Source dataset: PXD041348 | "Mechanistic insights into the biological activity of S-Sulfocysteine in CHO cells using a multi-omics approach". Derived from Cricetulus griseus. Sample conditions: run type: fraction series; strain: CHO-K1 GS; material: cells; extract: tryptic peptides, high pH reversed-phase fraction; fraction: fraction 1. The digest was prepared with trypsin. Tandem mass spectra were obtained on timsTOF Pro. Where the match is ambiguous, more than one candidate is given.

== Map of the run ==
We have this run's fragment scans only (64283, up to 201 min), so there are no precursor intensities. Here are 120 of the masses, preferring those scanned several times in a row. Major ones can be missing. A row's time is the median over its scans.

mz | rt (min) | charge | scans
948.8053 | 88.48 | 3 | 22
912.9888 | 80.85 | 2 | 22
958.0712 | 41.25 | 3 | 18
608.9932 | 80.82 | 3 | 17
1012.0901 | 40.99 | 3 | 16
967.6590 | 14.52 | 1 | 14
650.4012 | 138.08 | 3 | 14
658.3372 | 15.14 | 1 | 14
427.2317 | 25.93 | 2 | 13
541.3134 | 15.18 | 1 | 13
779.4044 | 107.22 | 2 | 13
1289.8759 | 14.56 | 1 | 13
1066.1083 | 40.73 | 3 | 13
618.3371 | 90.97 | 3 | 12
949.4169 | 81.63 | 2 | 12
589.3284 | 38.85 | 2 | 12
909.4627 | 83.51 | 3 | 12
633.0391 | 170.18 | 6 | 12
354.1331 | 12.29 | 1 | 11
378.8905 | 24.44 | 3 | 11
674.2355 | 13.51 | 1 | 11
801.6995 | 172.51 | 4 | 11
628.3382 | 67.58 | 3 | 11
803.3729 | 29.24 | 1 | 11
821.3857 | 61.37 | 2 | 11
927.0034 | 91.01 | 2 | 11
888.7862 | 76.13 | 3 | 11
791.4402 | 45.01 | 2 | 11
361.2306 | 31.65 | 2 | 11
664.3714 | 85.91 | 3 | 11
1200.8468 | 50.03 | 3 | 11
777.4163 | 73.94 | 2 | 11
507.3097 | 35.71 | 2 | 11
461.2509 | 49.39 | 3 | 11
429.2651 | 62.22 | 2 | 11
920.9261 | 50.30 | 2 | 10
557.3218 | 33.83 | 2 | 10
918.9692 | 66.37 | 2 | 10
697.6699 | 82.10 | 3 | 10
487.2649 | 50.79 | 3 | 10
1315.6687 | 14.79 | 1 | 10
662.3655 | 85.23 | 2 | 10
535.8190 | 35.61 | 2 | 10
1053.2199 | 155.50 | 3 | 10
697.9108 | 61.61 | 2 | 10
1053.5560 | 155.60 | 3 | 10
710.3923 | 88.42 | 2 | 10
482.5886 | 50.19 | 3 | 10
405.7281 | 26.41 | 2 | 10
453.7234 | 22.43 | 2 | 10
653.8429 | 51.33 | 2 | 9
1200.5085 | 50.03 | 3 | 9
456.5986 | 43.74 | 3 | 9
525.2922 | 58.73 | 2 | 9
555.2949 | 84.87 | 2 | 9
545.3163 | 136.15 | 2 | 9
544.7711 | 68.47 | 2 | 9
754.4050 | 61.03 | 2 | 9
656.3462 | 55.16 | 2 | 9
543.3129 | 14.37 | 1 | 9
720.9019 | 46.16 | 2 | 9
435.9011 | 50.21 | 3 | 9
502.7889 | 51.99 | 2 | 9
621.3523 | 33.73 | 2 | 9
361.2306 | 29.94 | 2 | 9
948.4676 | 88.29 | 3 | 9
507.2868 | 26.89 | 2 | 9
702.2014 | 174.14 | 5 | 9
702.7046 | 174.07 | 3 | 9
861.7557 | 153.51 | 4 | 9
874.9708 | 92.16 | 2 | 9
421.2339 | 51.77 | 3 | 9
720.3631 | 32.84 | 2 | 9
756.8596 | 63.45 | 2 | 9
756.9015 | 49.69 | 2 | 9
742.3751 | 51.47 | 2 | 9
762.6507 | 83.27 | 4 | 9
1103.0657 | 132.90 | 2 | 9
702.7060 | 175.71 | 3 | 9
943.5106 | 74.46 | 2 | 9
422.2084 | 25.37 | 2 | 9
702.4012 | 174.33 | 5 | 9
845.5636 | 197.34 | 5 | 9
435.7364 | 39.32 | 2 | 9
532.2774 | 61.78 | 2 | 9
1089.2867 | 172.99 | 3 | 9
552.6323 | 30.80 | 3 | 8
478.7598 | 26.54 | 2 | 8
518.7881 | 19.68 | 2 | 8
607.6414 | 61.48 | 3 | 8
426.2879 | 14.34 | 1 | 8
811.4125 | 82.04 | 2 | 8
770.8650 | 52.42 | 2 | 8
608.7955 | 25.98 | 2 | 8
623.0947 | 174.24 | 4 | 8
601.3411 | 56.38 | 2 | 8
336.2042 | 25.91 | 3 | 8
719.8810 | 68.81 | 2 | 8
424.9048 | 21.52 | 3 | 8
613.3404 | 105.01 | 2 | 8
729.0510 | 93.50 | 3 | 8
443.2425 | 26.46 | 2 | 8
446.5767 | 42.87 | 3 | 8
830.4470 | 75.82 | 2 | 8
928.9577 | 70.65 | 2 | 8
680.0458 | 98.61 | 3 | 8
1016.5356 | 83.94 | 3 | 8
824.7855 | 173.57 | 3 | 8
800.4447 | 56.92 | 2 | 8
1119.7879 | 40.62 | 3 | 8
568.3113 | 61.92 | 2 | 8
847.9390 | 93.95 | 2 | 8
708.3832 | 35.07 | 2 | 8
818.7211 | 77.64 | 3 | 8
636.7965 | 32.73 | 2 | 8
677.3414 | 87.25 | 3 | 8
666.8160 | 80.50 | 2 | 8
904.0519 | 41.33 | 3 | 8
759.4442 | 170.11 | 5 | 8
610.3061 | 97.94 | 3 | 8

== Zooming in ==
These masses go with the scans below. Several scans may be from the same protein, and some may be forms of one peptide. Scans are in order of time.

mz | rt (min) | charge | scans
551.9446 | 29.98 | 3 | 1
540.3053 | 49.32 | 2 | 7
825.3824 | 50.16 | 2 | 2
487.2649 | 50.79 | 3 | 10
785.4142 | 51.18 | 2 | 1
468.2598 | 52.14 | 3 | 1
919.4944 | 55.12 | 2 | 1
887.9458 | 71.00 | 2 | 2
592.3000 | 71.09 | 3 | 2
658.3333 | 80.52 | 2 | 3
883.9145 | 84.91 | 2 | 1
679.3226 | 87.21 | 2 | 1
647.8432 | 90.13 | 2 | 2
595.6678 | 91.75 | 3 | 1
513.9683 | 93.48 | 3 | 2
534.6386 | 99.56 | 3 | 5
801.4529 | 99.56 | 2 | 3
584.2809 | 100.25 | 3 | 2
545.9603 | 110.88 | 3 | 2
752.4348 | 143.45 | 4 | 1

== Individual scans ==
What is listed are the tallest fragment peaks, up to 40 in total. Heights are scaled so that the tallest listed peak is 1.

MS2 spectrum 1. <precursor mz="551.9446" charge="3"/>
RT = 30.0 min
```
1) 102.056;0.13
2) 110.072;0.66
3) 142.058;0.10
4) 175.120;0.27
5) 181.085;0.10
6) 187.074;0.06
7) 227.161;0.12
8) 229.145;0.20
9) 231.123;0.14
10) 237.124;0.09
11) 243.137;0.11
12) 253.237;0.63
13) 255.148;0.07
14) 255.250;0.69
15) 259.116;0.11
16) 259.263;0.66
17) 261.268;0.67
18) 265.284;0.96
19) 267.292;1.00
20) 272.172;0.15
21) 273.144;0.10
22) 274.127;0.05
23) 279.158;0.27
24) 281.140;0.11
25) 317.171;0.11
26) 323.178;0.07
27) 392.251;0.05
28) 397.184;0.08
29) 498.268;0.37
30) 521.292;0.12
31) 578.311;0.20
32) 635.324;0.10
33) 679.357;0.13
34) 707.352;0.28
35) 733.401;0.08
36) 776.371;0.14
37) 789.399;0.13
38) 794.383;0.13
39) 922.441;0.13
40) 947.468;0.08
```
Proposed peptide: [+304.2071]-SEGESAGPHPEPR
Confidence in the match: near certain, 99%
Protein: Serine and arginine-rich splicing factor 4 (Srsf4, A0A8C2MTP7)
Assigned peaks:
m/z 175.120: y(1)
m/z 272.172: y(2)
m/z 498.268: y(4)
m/z 635.324: y(5)
m/z 789.399: y(7)
m/z 947.468: y(9)
m/z 392.251: b(1)
m/z 521.292: b(2)
m/z 578.311: b(3)
m/z 707.352: b(4)
m/z 794.383: b(5)
m/z 922.441: b(7)
m/z 255.148: y(2)-NH3
m/z 776.371: b(5)-H2O
m/z 679.357: a(4)
m/z 102.056: immonium E
m/z 110.072: immonium H

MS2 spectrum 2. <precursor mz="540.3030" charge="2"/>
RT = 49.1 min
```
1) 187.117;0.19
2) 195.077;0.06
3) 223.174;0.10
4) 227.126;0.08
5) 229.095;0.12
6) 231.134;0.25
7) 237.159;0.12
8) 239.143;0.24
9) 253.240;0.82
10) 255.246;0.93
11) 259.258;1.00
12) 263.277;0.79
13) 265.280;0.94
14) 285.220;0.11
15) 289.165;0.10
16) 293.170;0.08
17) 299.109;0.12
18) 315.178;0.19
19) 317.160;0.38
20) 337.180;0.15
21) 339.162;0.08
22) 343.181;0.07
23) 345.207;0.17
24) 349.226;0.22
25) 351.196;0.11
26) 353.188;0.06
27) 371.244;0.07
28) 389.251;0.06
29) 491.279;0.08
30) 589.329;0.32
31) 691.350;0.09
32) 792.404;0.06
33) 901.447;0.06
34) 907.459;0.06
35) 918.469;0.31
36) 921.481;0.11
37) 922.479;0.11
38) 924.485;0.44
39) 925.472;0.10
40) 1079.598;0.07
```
Proposed peptide: [+304.2071]-ADAETLR
Confidence in the match: very likely, 85%
Protein: Annexin (H671_1g1311, A0A061IML2)
Assigned peaks:
m/z 389.251: y(3)
m/z 589.329: y(5)
m/z 491.279: b(2)
m/z 691.350: b(4)
m/z 792.404: b(5)
m/z 371.244: y(3)-H2O
m/z 1079.598: parent

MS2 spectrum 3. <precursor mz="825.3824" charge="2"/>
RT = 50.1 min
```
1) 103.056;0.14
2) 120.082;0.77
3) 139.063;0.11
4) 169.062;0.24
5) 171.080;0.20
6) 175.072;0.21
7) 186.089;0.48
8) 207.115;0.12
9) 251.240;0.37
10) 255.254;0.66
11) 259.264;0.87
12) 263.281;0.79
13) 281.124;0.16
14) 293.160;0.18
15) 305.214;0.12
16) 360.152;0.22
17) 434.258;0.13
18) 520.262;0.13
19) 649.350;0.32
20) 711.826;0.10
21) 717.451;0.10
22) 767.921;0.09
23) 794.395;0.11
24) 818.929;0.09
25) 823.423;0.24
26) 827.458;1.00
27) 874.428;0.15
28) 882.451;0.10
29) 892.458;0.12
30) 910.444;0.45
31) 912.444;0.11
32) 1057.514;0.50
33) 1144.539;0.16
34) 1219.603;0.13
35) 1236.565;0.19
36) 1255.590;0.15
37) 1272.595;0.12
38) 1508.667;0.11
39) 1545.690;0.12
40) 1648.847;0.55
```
Proposed peptide: [+304.2071]-EQSSSSFSQGQSS
Confidence in the match: near certain, 99%
Protein: Keratin, type I cytoskeletal 16 (KRT16, P08779, Homo sapiens) (or a close relative), a common contaminant
Assigned peaks:
m/z 434.258: b(1)
m/z 649.350: b(3)
m/z 823.423: b(5)
m/z 910.444: b(6)
m/z 1057.514: b(7)
m/z 1144.539: b(8)
m/z 1272.595: b(9)
m/z 175.072: y(2)-H2O
m/z 360.152: y(4)-H2O
m/z 1255.590: b(9)-NH3
m/z 882.451: a(6)
m/z 120.082: immonium F
m/z 305.214: intact tag

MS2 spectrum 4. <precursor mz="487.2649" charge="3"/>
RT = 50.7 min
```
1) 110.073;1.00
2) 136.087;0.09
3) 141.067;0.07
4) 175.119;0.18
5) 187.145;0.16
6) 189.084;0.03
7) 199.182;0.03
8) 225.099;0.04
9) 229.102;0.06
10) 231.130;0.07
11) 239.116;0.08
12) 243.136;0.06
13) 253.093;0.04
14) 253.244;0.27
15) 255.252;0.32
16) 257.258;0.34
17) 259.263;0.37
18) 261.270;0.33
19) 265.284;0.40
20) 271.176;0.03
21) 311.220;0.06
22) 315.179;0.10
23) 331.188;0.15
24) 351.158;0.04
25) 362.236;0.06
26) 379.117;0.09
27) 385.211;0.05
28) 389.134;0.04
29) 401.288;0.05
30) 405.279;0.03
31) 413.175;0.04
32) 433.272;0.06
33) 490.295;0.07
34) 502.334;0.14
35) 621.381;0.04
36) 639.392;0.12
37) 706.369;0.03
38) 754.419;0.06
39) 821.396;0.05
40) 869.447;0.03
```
Proposed peptide: [+304.2071]-GAGTDDHTLIR
Confidence in the match: near certain, 99%
Protein: Annexin (H671_1g1311, A0A061IML2)
Assigned peaks:
m/z 175.119: y(1)
m/z 401.288: y(3)
m/z 502.334: y(4)
m/z 639.392: y(5)
m/z 754.419: y(6)
m/z 869.447: y(7)
m/z 362.236: b(1)
m/z 433.272: b(2)
m/z 490.295: b(3)
m/z 706.369: b(5)
m/z 821.396: b(6)
m/z 271.176: y(2)-NH3
m/z 621.381: y(5)-H2O
m/z 405.279: a(2)
m/z 110.073: immonium H

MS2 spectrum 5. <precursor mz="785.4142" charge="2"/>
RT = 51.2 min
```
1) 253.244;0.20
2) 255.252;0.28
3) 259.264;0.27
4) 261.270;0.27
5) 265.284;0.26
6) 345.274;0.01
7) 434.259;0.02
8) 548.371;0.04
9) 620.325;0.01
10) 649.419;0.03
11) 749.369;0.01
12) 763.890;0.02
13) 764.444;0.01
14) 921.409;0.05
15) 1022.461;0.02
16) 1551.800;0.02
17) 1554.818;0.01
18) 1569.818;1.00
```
Proposed peptide: [+304.2071]-EGEEGDTPK[+304.2071]
Confidence in the match: very likely, 90%
Protein: NOP14 nucleolar protein (Nop14, A0A8C2LPU1)
Assigned peaks:
m/z 548.371: y(2)
m/z 649.419: y(3)
m/z 764.444: y(4)
m/z 434.259: b(1)
m/z 620.325: b(3)
m/z 749.369: b(4)
m/z 921.409: b(6)
m/z 1022.461: b(7)
m/z 1569.818: parent

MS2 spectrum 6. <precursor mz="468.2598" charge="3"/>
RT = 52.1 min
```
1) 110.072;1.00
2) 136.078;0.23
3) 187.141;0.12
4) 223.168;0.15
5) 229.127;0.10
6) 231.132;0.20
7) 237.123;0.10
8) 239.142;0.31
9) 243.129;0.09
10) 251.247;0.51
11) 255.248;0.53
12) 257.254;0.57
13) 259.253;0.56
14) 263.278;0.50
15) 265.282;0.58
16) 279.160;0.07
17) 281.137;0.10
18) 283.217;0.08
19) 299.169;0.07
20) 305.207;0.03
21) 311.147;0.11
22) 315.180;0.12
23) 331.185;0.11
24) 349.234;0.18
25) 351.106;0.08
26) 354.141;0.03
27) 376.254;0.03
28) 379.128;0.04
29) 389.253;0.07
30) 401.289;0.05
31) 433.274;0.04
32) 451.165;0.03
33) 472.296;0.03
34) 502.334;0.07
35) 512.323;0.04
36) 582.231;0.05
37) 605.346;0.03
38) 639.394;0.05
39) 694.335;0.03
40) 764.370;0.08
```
Against scan 4, the neutral mass is about 57.02 Da lighter. Shared peaks include scan 4's y(3), y(4) and y(5). Moved by the same mass: scan 4's b(2) to 376.254 (b(1) here), b(3) to 433.274 (b(2) here), b(6) to 764.370 (b(5) here).
Proposed peptide: [+304.2071]-AGTDDHTLIR
Confidence in the match: toss-up, 50%
Protein: Annexin (H671_1g1311, A0A061IML2), if the peptide is right
Assigned peaks:
m/z 401.289: y(3)
m/z 502.334: y(4)
m/z 639.394: y(5)
m/z 376.254: b(1)
m/z 433.274: b(2)
m/z 764.370: b(5)
m/z 110.072: immonium H

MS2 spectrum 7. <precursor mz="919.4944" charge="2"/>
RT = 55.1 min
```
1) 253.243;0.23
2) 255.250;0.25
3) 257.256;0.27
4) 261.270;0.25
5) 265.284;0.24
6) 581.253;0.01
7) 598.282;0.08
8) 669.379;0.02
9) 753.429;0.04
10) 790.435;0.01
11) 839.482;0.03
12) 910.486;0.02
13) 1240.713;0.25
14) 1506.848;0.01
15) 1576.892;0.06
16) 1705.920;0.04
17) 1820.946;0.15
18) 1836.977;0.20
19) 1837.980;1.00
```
Proposed peptide: unknown

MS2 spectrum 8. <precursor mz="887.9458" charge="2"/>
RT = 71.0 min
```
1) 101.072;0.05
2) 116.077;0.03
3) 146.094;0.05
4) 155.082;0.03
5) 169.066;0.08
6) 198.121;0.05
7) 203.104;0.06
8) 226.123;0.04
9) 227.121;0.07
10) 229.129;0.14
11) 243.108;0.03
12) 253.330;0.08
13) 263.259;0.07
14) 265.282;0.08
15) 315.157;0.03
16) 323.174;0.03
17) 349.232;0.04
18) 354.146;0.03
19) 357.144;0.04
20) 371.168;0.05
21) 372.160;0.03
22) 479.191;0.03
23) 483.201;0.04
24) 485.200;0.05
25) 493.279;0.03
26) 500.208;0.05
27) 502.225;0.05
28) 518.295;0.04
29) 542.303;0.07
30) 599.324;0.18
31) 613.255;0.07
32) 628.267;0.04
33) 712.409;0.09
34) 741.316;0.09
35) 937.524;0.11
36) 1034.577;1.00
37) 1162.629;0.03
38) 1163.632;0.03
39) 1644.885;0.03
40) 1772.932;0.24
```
Proposed peptide: [+42.0106]-AEGGQQQPPQLGPGAAAR
Confidence in the match: very likely, 90%
Protein: RNA binding protein fox-1 homolog 2 (Rbfox2, A0A9J7K3Z0)
Assigned peaks:
m/z 542.303: y(6)
m/z 599.324: y(7)
m/z 712.409: y(8)
m/z 937.524: y(10)
m/z 1034.577: y(11)
m/z 1162.629: y(12)
m/z 357.144: b(4)
m/z 485.200: b(5)
m/z 613.255: b(6)
m/z 741.316: b(7)
m/z 229.129: y(2)-NH3
m/z 155.082: internal-GP
m/z 243.108: internal-GGQ
m/z 323.174: internal-QPP
m/z 371.168: internal-GGQQ
m/z 493.279: internal-PPQLG
m/z 101.072: immonium Q
m/z 1163.632: y(12) M+1

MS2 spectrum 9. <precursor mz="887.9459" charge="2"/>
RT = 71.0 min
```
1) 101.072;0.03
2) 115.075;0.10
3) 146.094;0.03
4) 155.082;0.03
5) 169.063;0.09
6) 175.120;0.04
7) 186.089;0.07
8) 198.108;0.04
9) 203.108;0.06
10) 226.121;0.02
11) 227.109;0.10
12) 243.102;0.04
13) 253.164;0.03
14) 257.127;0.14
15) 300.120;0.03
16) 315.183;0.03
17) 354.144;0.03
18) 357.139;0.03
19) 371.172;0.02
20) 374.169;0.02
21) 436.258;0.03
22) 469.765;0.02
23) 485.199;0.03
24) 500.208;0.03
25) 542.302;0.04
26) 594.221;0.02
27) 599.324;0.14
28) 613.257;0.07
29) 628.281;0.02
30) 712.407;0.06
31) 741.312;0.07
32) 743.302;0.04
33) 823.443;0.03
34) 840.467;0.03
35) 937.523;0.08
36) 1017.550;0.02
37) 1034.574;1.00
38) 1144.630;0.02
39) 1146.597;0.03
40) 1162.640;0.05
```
The same precursor as scan 8 and at about the same time. The peaks in common include that scan's b(6), b(7), y(6), y(7), y(8), y(10), y(11) and y(12).
Proposed peptide: [+42.0106]-AEGGQQQPPQLGPGAAAR
Confidence in the match: near certain, 99%
Protein: RNA binding protein fox-1 homolog 2 (Rbfox2, A0A9J7K3Z0)
Assigned peaks:
m/z 175.120: y(1)
m/z 542.302: y(6)
m/z 599.324: y(7)
m/z 712.407: y(8)
m/z 840.467: y(9)
m/z 937.523: y(10)
m/z 1034.574: y(11)
m/z 1162.640: y(12)
m/z 243.102: b(2)
m/z 300.120: b(3)
m/z 357.139: b(4)
m/z 485.199: b(5)
m/z 613.257: b(6)
m/z 741.312: b(7)
m/z 823.443: y(9)-NH3
m/z 1017.550: y(11)-NH3
m/z 155.082: internal-GP
m/z 186.089: internal-GQ
m/z 436.258: internal-PPQL
m/z 101.072: immonium Q

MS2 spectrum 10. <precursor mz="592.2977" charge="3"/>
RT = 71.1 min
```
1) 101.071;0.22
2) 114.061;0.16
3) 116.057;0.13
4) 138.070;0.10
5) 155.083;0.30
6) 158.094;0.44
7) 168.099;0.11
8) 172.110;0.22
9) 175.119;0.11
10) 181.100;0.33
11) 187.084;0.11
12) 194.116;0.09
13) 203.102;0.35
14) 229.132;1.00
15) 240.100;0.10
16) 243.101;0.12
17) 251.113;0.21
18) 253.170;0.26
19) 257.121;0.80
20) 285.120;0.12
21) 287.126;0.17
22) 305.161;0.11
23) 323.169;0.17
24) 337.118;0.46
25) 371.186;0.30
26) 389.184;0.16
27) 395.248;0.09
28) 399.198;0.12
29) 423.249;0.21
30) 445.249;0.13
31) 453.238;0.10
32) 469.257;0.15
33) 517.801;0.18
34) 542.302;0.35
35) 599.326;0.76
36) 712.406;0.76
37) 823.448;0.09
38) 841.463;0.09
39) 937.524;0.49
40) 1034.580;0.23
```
The same neutral mass as scan 8, in a different charge state and at about the same time. Recurring here: scan 8's y(6), y(7), y(8), y(10) and y(11).
Proposed peptide: [+42.0106]-AEGGQQQPPQLGPGAAAR
Confidence in the match: very likely, 90%
Protein: RNA binding protein fox-1 homolog 2 (Rbfox2, A0A9J7K3Z0)
Assigned peaks:
m/z 175.119: y(1)
m/z 445.249: y(5)
m/z 542.302: y(6)
m/z 599.326: y(7)
m/z 712.406: y(8)
m/z 937.524: y(10)
m/z 469.257: y(10)++
m/z 1034.580: y(11)
m/z 517.801: y(11)++
m/z 243.101: b(2)
m/z 158.094: y(1)-NH3
m/z 229.132: y(2)-NH3
m/z 823.448: y(9)-NH3
m/z 155.083: internal-GP
m/z 323.169: internal-QPP
m/z 101.071: immonium Q

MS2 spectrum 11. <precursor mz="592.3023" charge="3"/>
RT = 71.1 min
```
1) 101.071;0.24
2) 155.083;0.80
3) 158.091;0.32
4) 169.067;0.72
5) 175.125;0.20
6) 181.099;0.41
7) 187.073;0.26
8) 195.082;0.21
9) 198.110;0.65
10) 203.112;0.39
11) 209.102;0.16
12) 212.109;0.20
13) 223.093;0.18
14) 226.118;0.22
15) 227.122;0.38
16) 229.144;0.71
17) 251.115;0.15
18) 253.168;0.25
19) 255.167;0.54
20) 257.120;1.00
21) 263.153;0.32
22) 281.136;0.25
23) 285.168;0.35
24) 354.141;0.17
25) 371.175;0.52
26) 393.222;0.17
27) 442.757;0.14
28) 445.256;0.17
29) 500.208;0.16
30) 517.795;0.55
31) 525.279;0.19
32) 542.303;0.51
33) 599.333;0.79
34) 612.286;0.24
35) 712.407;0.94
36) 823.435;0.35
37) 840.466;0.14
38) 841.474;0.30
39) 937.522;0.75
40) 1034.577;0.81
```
The same neutral mass as scan 9, at another charge and at about the same time. The peaks in common include that scan's y(6), y(7), y(8), y(9), y(10) and y(11).
Proposed peptide: [+42.0106]-AEGGQQQPPQLGPGAAAR
Confidence in the match: very likely, 90%
Protein: RNA binding protein fox-1 homolog 2 (Rbfox2, A0A9J7K3Z0)
Assigned peaks:
m/z 445.256: y(5)
m/z 542.303: y(6)
m/z 599.333: y(7)
m/z 712.407: y(8)
m/z 840.466: y(9)
m/z 937.522: y(10)
m/z 1034.577: y(11)
m/z 517.795: y(11)++
m/z 158.091: y(1)-NH3
m/z 525.279: y(6)-NH3
m/z 823.435: y(9)-NH3
m/z 226.118: internal-PGA
m/z 101.071: immonium Q

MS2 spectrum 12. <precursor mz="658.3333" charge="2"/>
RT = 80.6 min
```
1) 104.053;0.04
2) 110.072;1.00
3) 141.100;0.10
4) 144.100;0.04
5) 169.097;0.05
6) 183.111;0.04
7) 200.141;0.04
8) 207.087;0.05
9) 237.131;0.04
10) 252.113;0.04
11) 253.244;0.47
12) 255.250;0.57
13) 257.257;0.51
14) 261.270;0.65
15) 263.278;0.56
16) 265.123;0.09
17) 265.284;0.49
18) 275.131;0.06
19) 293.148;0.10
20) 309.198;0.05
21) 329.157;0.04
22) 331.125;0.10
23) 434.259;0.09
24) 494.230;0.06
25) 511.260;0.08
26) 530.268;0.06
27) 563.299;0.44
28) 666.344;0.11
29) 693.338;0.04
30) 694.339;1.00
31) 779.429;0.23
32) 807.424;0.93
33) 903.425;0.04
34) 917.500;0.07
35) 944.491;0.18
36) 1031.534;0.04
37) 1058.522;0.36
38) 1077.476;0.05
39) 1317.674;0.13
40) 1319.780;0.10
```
Proposed peptide: no reliable match

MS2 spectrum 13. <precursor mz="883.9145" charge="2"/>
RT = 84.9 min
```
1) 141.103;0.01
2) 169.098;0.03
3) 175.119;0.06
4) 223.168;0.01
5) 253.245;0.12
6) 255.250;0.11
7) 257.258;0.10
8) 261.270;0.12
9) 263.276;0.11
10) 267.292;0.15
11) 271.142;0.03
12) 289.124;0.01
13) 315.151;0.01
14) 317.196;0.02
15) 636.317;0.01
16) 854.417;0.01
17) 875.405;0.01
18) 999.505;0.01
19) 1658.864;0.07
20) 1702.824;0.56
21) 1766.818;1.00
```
Proposed peptide: [+304.2071]-SEDYSLPAYM[+15.9949]DR
Confidence in the match: very likely, 90%
Protein: Cytochrome c oxidase subunit 4 (LOC100770670, G3GRW1)
Assigned peaks:
m/z 175.119: y(1)
m/z 636.317: b(3)
m/z 999.505: b(6)
m/z 875.405: parent-NH3++
m/z 1766.818: parent

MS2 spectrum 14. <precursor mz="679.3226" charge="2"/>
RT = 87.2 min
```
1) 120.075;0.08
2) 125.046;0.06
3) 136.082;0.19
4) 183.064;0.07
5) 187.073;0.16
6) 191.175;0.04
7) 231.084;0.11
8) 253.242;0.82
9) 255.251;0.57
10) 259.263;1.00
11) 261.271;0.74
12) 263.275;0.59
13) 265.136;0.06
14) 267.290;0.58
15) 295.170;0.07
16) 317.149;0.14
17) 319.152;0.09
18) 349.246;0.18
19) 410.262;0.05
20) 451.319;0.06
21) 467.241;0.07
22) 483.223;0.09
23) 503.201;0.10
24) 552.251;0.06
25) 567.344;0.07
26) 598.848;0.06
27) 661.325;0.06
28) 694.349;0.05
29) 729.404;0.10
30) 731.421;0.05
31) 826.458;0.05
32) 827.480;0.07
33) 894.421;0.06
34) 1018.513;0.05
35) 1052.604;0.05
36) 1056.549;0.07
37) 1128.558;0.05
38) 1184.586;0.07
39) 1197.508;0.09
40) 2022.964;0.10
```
Proposed peptide: none found

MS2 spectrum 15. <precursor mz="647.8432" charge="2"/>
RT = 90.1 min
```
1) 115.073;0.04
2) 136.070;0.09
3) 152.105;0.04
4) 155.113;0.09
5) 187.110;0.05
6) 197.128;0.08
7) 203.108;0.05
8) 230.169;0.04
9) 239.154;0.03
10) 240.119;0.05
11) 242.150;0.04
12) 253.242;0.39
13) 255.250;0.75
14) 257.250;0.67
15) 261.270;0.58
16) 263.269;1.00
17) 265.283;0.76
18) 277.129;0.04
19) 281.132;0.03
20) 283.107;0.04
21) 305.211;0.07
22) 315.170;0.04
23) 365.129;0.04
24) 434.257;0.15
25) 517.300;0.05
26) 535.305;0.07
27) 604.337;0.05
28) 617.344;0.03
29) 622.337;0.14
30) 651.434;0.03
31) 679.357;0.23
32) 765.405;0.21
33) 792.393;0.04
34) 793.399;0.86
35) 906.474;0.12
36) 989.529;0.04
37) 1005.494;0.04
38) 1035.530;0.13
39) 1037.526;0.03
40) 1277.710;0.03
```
Proposed peptide: [+304.2071]-ETSGNLEQL
Confidence in the match: near certain, 99%
Protein: Annexin (H671_1g1311, A0A061IML2)
Assigned peaks:
m/z 434.257: b(1)
m/z 535.305: b(2)
m/z 622.337: b(3)
m/z 679.357: b(4)
m/z 793.399: b(5)
m/z 1035.530: b(7)
m/z 242.150: y(2)-H2O
m/z 517.300: b(2)-H2O
m/z 765.405: a(5)

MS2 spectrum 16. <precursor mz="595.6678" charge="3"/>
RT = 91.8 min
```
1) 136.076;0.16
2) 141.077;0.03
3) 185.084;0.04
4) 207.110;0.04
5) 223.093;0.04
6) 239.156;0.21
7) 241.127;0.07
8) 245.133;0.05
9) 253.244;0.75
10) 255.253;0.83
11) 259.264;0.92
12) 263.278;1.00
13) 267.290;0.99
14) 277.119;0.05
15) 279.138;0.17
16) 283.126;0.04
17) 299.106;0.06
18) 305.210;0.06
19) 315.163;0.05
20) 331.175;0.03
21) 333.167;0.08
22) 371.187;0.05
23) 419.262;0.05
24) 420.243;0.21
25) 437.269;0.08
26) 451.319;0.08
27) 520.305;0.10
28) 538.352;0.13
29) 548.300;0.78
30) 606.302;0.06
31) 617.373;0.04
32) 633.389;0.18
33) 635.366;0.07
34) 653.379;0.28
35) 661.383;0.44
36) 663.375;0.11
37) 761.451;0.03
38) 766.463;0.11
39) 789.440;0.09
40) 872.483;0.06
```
Proposed peptide: [+304.2071]-DQIQTELDSK[+304.2071]
Confidence in the match: near certain, 99%
Protein: Sorting nexin-7 (H671_1g2680, A0A061IJP7)
Assigned peaks:
m/z 451.319: y(1)
m/z 538.352: y(2)
m/z 653.379: y(3)
m/z 766.463: y(4)
m/z 420.243: b(1)
m/z 548.300: b(2)
m/z 661.383: b(3)
m/z 789.440: b(4)
m/z 635.366: y(3)-H2O
m/z 872.483: b(5)-H2O
m/z 520.305: a(2)
m/z 633.389: a(3)
m/z 761.451: a(4)

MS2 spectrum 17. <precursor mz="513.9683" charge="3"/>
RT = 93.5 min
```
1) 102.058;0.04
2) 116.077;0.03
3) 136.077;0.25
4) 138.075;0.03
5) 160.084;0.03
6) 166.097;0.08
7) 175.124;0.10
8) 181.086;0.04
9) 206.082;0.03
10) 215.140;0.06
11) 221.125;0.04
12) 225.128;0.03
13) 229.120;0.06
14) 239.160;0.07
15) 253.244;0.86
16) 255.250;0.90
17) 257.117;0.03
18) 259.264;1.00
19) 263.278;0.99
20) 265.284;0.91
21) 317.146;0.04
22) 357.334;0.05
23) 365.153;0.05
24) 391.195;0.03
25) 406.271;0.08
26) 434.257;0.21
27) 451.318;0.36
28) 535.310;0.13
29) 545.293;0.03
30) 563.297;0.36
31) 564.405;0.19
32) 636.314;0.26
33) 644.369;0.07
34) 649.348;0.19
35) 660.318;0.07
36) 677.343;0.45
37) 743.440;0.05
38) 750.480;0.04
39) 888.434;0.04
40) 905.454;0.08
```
Proposed peptide: [+304.2071]-EENLDALK[+304.2071]
Confidence in the match: near certain, 99%
Protein: Caspase-8 (Casp8, B2CMK5)
Assigned peaks:
m/z 451.318: y(1)
m/z 564.405: y(2)
m/z 434.257: b(1)
m/z 563.297: b(2)
m/z 677.343: b(3)
m/z 905.454: b(5)
m/z 545.293: b(2)-H2O
m/z 660.318: b(3)-NH3
m/z 888.434: b(5)-NH3
m/z 535.310: a(2)
m/z 649.348: a(3)

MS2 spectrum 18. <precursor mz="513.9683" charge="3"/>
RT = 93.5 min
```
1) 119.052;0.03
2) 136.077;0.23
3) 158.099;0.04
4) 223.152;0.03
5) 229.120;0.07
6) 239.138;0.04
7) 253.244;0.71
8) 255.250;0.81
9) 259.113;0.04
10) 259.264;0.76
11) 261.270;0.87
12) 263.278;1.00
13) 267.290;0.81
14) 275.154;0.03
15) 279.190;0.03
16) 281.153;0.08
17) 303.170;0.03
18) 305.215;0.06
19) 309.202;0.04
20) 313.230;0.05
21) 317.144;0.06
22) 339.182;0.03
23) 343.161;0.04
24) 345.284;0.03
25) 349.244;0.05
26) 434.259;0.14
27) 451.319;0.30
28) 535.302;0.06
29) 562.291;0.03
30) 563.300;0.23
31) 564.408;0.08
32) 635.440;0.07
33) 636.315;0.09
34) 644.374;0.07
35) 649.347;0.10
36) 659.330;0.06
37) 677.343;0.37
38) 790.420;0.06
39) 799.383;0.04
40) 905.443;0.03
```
Same precursor as scan 17 and at about the same time. Recurring here: that scan's b(1), b(2), b(3), b(5), y(1) and y(2).
Proposed peptide: [+304.2071]-EENLDALK[+304.2071]
Confidence in the match: near certain, 99%
Protein: Caspase-8 (Casp8, B2CMK5)
Assigned peaks:
m/z 451.319: y(1)
m/z 564.408: y(2)
m/z 635.440: y(3)
m/z 434.259: b(1)
m/z 563.300: b(2)
m/z 677.343: b(3)
m/z 790.420: b(4)
m/z 905.443: b(5)
m/z 659.330: b(3)-H2O
m/z 535.302: a(2)
m/z 649.347: a(3)
m/z 305.215: intact tag

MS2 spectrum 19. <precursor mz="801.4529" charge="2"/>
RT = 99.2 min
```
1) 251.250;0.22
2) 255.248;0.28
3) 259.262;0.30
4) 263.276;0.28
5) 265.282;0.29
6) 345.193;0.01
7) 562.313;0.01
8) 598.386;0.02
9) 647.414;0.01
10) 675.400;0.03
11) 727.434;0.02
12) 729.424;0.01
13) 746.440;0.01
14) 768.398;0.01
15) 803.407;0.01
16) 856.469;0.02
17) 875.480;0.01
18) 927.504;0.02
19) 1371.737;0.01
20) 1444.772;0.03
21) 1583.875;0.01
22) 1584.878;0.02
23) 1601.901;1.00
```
Proposed peptide: [+304.2071]-QEIAEEFK[+304.2071]
Confidence in the match: very likely, 90%
Protein: Annexin (H671_1g1311, A0A061IML2)
Assigned peaks:
m/z 598.386: y(2)
m/z 727.434: y(3)
m/z 856.469: y(4)
m/z 927.504: y(5)
m/z 562.313: b(2)
m/z 675.400: b(3)
m/z 746.440: b(4)
m/z 875.480: b(5)
m/z 729.424: b(4)-NH3
m/z 647.414: a(3)
m/z 1601.901: parent

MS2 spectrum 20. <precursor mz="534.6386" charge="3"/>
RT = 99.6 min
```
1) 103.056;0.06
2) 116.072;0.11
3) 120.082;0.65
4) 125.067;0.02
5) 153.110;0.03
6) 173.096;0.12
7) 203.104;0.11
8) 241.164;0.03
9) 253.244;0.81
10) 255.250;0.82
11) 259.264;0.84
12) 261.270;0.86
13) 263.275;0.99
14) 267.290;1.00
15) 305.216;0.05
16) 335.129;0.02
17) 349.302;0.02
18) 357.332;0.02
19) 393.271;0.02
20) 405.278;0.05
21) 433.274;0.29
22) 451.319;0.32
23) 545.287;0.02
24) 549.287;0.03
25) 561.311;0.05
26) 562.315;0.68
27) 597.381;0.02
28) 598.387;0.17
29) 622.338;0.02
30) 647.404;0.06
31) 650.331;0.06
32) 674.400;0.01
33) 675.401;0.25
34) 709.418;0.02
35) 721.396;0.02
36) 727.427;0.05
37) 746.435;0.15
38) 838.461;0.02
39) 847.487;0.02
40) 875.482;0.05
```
Same neutral mass as scan 19, in a different charge state and at about the same time. Shared peaks include that scan's b(2), b(3), b(4), b(5), y(2) and y(3).
Proposed peptide: [+304.2071]-QEIAEEFK[+304.2071]
Confidence in the match: near certain, 99%
Protein: Annexin (H671_1g1311, A0A061IML2)
Assigned peaks:
m/z 451.319: y(1)
m/z 598.387: y(2)
m/z 727.427: y(3)
m/z 433.274: b(1)
m/z 562.315: b(2)
m/z 675.401: b(3)
m/z 746.435: b(4)
m/z 875.482: b(5)
m/z 709.418: y(3)-H2O
m/z 838.461: y(4)-H2O
m/z 545.287: b(2)-NH3
m/z 405.278: a(1)
m/z 647.404: a(3)
m/z 847.487: a(5)
m/z 120.082: immonium F
m/z 305.216: intact tag

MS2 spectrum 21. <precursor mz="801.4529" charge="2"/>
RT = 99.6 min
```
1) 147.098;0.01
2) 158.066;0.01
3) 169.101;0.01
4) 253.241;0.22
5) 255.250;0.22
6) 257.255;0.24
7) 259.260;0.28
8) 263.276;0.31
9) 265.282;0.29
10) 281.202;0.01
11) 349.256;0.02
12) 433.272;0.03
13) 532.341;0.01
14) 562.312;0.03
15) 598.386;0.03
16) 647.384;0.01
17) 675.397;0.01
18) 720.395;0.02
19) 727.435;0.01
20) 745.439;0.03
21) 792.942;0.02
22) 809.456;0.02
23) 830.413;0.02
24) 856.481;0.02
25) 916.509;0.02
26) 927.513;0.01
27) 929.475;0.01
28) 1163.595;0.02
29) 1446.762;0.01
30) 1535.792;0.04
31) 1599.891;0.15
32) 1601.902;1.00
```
The same precursor as scan 19 and at about the same time. Shared peaks include that scan's b(2), b(3), y(2), y(3), y(4) and y(5).
Proposed peptide: [+304.2071]-QEIAEEFK[+304.2071]
Confidence in the match: very likely, 90%
Protein: Annexin (H671_1g1311, A0A061IML2)
Assigned peaks:
m/z 598.386: y(2)
m/z 727.435: y(3)
m/z 856.481: y(4)
m/z 927.513: y(5)
m/z 433.272: b(1)
m/z 562.312: b(2)
m/z 675.397: b(3)
m/z 792.942: parent-NH3++
m/z 1601.902: parent

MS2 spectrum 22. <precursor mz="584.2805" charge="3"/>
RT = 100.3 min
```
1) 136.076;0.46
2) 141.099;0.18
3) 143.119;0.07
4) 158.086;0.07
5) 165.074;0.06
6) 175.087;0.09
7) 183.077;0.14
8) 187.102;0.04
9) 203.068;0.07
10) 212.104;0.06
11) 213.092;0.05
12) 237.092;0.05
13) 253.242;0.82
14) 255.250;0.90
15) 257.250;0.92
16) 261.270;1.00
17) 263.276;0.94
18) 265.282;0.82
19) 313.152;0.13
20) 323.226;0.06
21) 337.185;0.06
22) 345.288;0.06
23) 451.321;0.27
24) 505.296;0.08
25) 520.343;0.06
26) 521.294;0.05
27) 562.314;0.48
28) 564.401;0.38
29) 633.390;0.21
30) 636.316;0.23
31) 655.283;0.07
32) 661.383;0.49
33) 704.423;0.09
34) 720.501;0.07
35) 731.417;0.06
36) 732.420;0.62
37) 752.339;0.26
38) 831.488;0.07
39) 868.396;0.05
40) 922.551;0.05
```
Proposed peptide: [+304.2071]-SEDYSLPAYMDR
Confidence in the match: very likely, 90%
Protein: Cytochrome c oxidase subunit 4 (LOC100770670, G3GRW1)
Assigned peaks:
m/z 655.283: y(5)
m/z 752.339: y(6)
m/z 521.294: b(2)
m/z 636.316: b(3)
m/z 868.396: b(5)-H2O
m/z 136.076: immonium Y

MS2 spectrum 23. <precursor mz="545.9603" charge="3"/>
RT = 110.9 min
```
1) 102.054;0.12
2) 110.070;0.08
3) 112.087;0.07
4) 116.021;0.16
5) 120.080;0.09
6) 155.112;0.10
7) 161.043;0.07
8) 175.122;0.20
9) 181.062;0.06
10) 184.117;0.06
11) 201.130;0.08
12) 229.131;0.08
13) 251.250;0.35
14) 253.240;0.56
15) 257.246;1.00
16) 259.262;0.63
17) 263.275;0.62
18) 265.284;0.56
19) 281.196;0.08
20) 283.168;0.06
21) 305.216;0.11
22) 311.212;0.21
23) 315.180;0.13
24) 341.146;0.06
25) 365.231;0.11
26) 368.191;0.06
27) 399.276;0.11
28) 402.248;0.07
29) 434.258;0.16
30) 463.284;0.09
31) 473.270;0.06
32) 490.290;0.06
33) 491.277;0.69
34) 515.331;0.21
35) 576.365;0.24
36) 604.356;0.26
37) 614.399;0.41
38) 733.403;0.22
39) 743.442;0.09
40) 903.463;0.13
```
Proposed peptide: [+304.2071]-EGIEC[+57.0215]EVINLR
Confidence in the match: near certain, 99%
Protein: Pyruvate dehydrogenase E1 component subunit beta (Pdhb, A0A8C2M8Y5)
Assigned peaks:
m/z 175.122: y(1)
m/z 402.248: y(3)
m/z 515.331: y(4)
m/z 614.399: y(5)
m/z 743.442: y(6)
m/z 903.463: y(7)
m/z 434.258: b(1)
m/z 491.277: b(2)
m/z 604.356: b(3)
m/z 733.403: b(4)
m/z 473.270: b(2)-H2O
m/z 463.284: a(2)
m/z 576.365: a(3)
m/z 102.054: immonium E
m/z 112.087: immonium R-NH3
m/z 305.216: intact tag

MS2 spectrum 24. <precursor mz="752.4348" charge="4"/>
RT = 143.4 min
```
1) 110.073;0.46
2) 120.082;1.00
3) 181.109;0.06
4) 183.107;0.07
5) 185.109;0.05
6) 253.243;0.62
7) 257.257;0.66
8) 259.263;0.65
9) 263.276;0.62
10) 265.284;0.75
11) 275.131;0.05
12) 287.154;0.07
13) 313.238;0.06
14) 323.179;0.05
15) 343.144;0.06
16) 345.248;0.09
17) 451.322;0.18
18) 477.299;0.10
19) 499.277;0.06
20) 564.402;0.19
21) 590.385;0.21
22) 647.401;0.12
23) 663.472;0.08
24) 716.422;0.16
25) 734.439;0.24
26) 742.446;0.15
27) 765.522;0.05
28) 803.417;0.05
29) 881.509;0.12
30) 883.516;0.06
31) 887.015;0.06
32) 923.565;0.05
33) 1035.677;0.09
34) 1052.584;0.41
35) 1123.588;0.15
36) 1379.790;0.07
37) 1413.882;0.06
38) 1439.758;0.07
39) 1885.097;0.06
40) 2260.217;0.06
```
Proposed peptide: [+304.2071]-TAIGSFNGALSTVPVHDLGTTVIK[+304.2071]
Confidence in the match: near certain, 99%
Protein: Acetyl-CoA acetyltransferase, cytosolic (LOC100760000, G3HGP4)
Assigned peaks:
m/z 451.322: y(1)
m/z 564.402: y(2)
m/z 663.472: y(3)
m/z 1035.677: y(7)
m/z 742.446: y(11)++
m/z 477.299: b(2)
m/z 590.385: b(3)
m/z 647.401: b(4)
m/z 734.439: b(5)
m/z 881.509: b(6)
m/z 1052.584: b(8)
m/z 716.422: b(5)-H2O
m/z 110.073: immonium H
m/z 120.082: immonium F

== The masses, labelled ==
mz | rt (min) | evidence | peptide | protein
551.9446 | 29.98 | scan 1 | [+304.2071]-SEGESAGPHPEPR | Srsf4
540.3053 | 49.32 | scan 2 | [+304.2071]-ADAETLR | Annexin (A0A061IML2)
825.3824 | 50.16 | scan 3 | [+304.2071]-EQSSSSFSQGQSS | KRT16 of Homo sapiens (or a close relative), a contaminant
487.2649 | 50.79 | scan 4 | [+304.2071]-GAGTDDHTLIR | Annexin (A0A061IML2)
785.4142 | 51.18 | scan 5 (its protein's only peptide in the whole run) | [+304.2071]-EGEEGDTPK[+304.2071] | Nop14 (rests on one peptide)
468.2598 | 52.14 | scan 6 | [+304.2071]-AGTDDHTLIR (uncertain) | Annexin (A0A061IML2), if the peptide is right
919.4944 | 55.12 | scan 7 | unknown | -
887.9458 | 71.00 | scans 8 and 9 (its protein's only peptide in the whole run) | [+42.0106]-AEGGQQQPPQLGPGAAAR | Rbfox2 (rests on one peptide)
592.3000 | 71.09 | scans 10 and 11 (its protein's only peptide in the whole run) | [+42.0106]-AEGGQQQPPQLGPGAAAR | Rbfox2 (rests on one peptide)
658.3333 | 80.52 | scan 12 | unknown | -
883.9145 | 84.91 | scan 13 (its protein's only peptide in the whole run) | [+304.2071]-SEDYSLPAYM[+15.9949]DR | Cytochrome c oxidase subunit 4 (G3GRW1) (rests on one peptide)
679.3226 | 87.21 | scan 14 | unknown | -
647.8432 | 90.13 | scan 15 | [+304.2071]-ETSGNLEQL | Annexin (A0A061IML2)
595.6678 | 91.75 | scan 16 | [+304.2071]-DQIQTELDSK[+304.2071] | Sorting nexin-7 (A0A061IJP7)
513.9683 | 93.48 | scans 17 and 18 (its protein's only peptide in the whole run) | [+304.2071]-EENLDALK[+304.2071] | Casp8 (rests on one peptide)
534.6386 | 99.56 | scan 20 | [+304.2071]-QEIAEEFK[+304.2071] | Annexin (A0A061IML2)
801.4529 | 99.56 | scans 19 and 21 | [+304.2071]-QEIAEEFK[+304.2071] | Annexin (A0A061IML2)
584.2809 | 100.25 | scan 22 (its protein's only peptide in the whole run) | [+304.2071]-SEDYSLPAYMDR | Cytochrome c oxidase subunit 4 (G3GRW1) (rests on one peptide)
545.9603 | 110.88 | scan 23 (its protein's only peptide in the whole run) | [+304.2071]-EGIEC[+57.0215]EVINLR | Pdhb (rests on one peptide)
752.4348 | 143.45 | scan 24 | [+304.2071]-TAIGSFNGALSTVPVHDLGTTVIK[+304.2071] | Acetyl-CoA acetyltransferase, cytosolic (G3HGP4)

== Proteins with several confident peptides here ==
- Scans 2, 4, 15, 19, 20 and 21: 4 peptides of Annexin (H671_1g1311, A0A061IML2). These scans cover residues 163-169, 195-202, 372-380 and 405-415 of its 465 residues. Scan 6 may belong here too.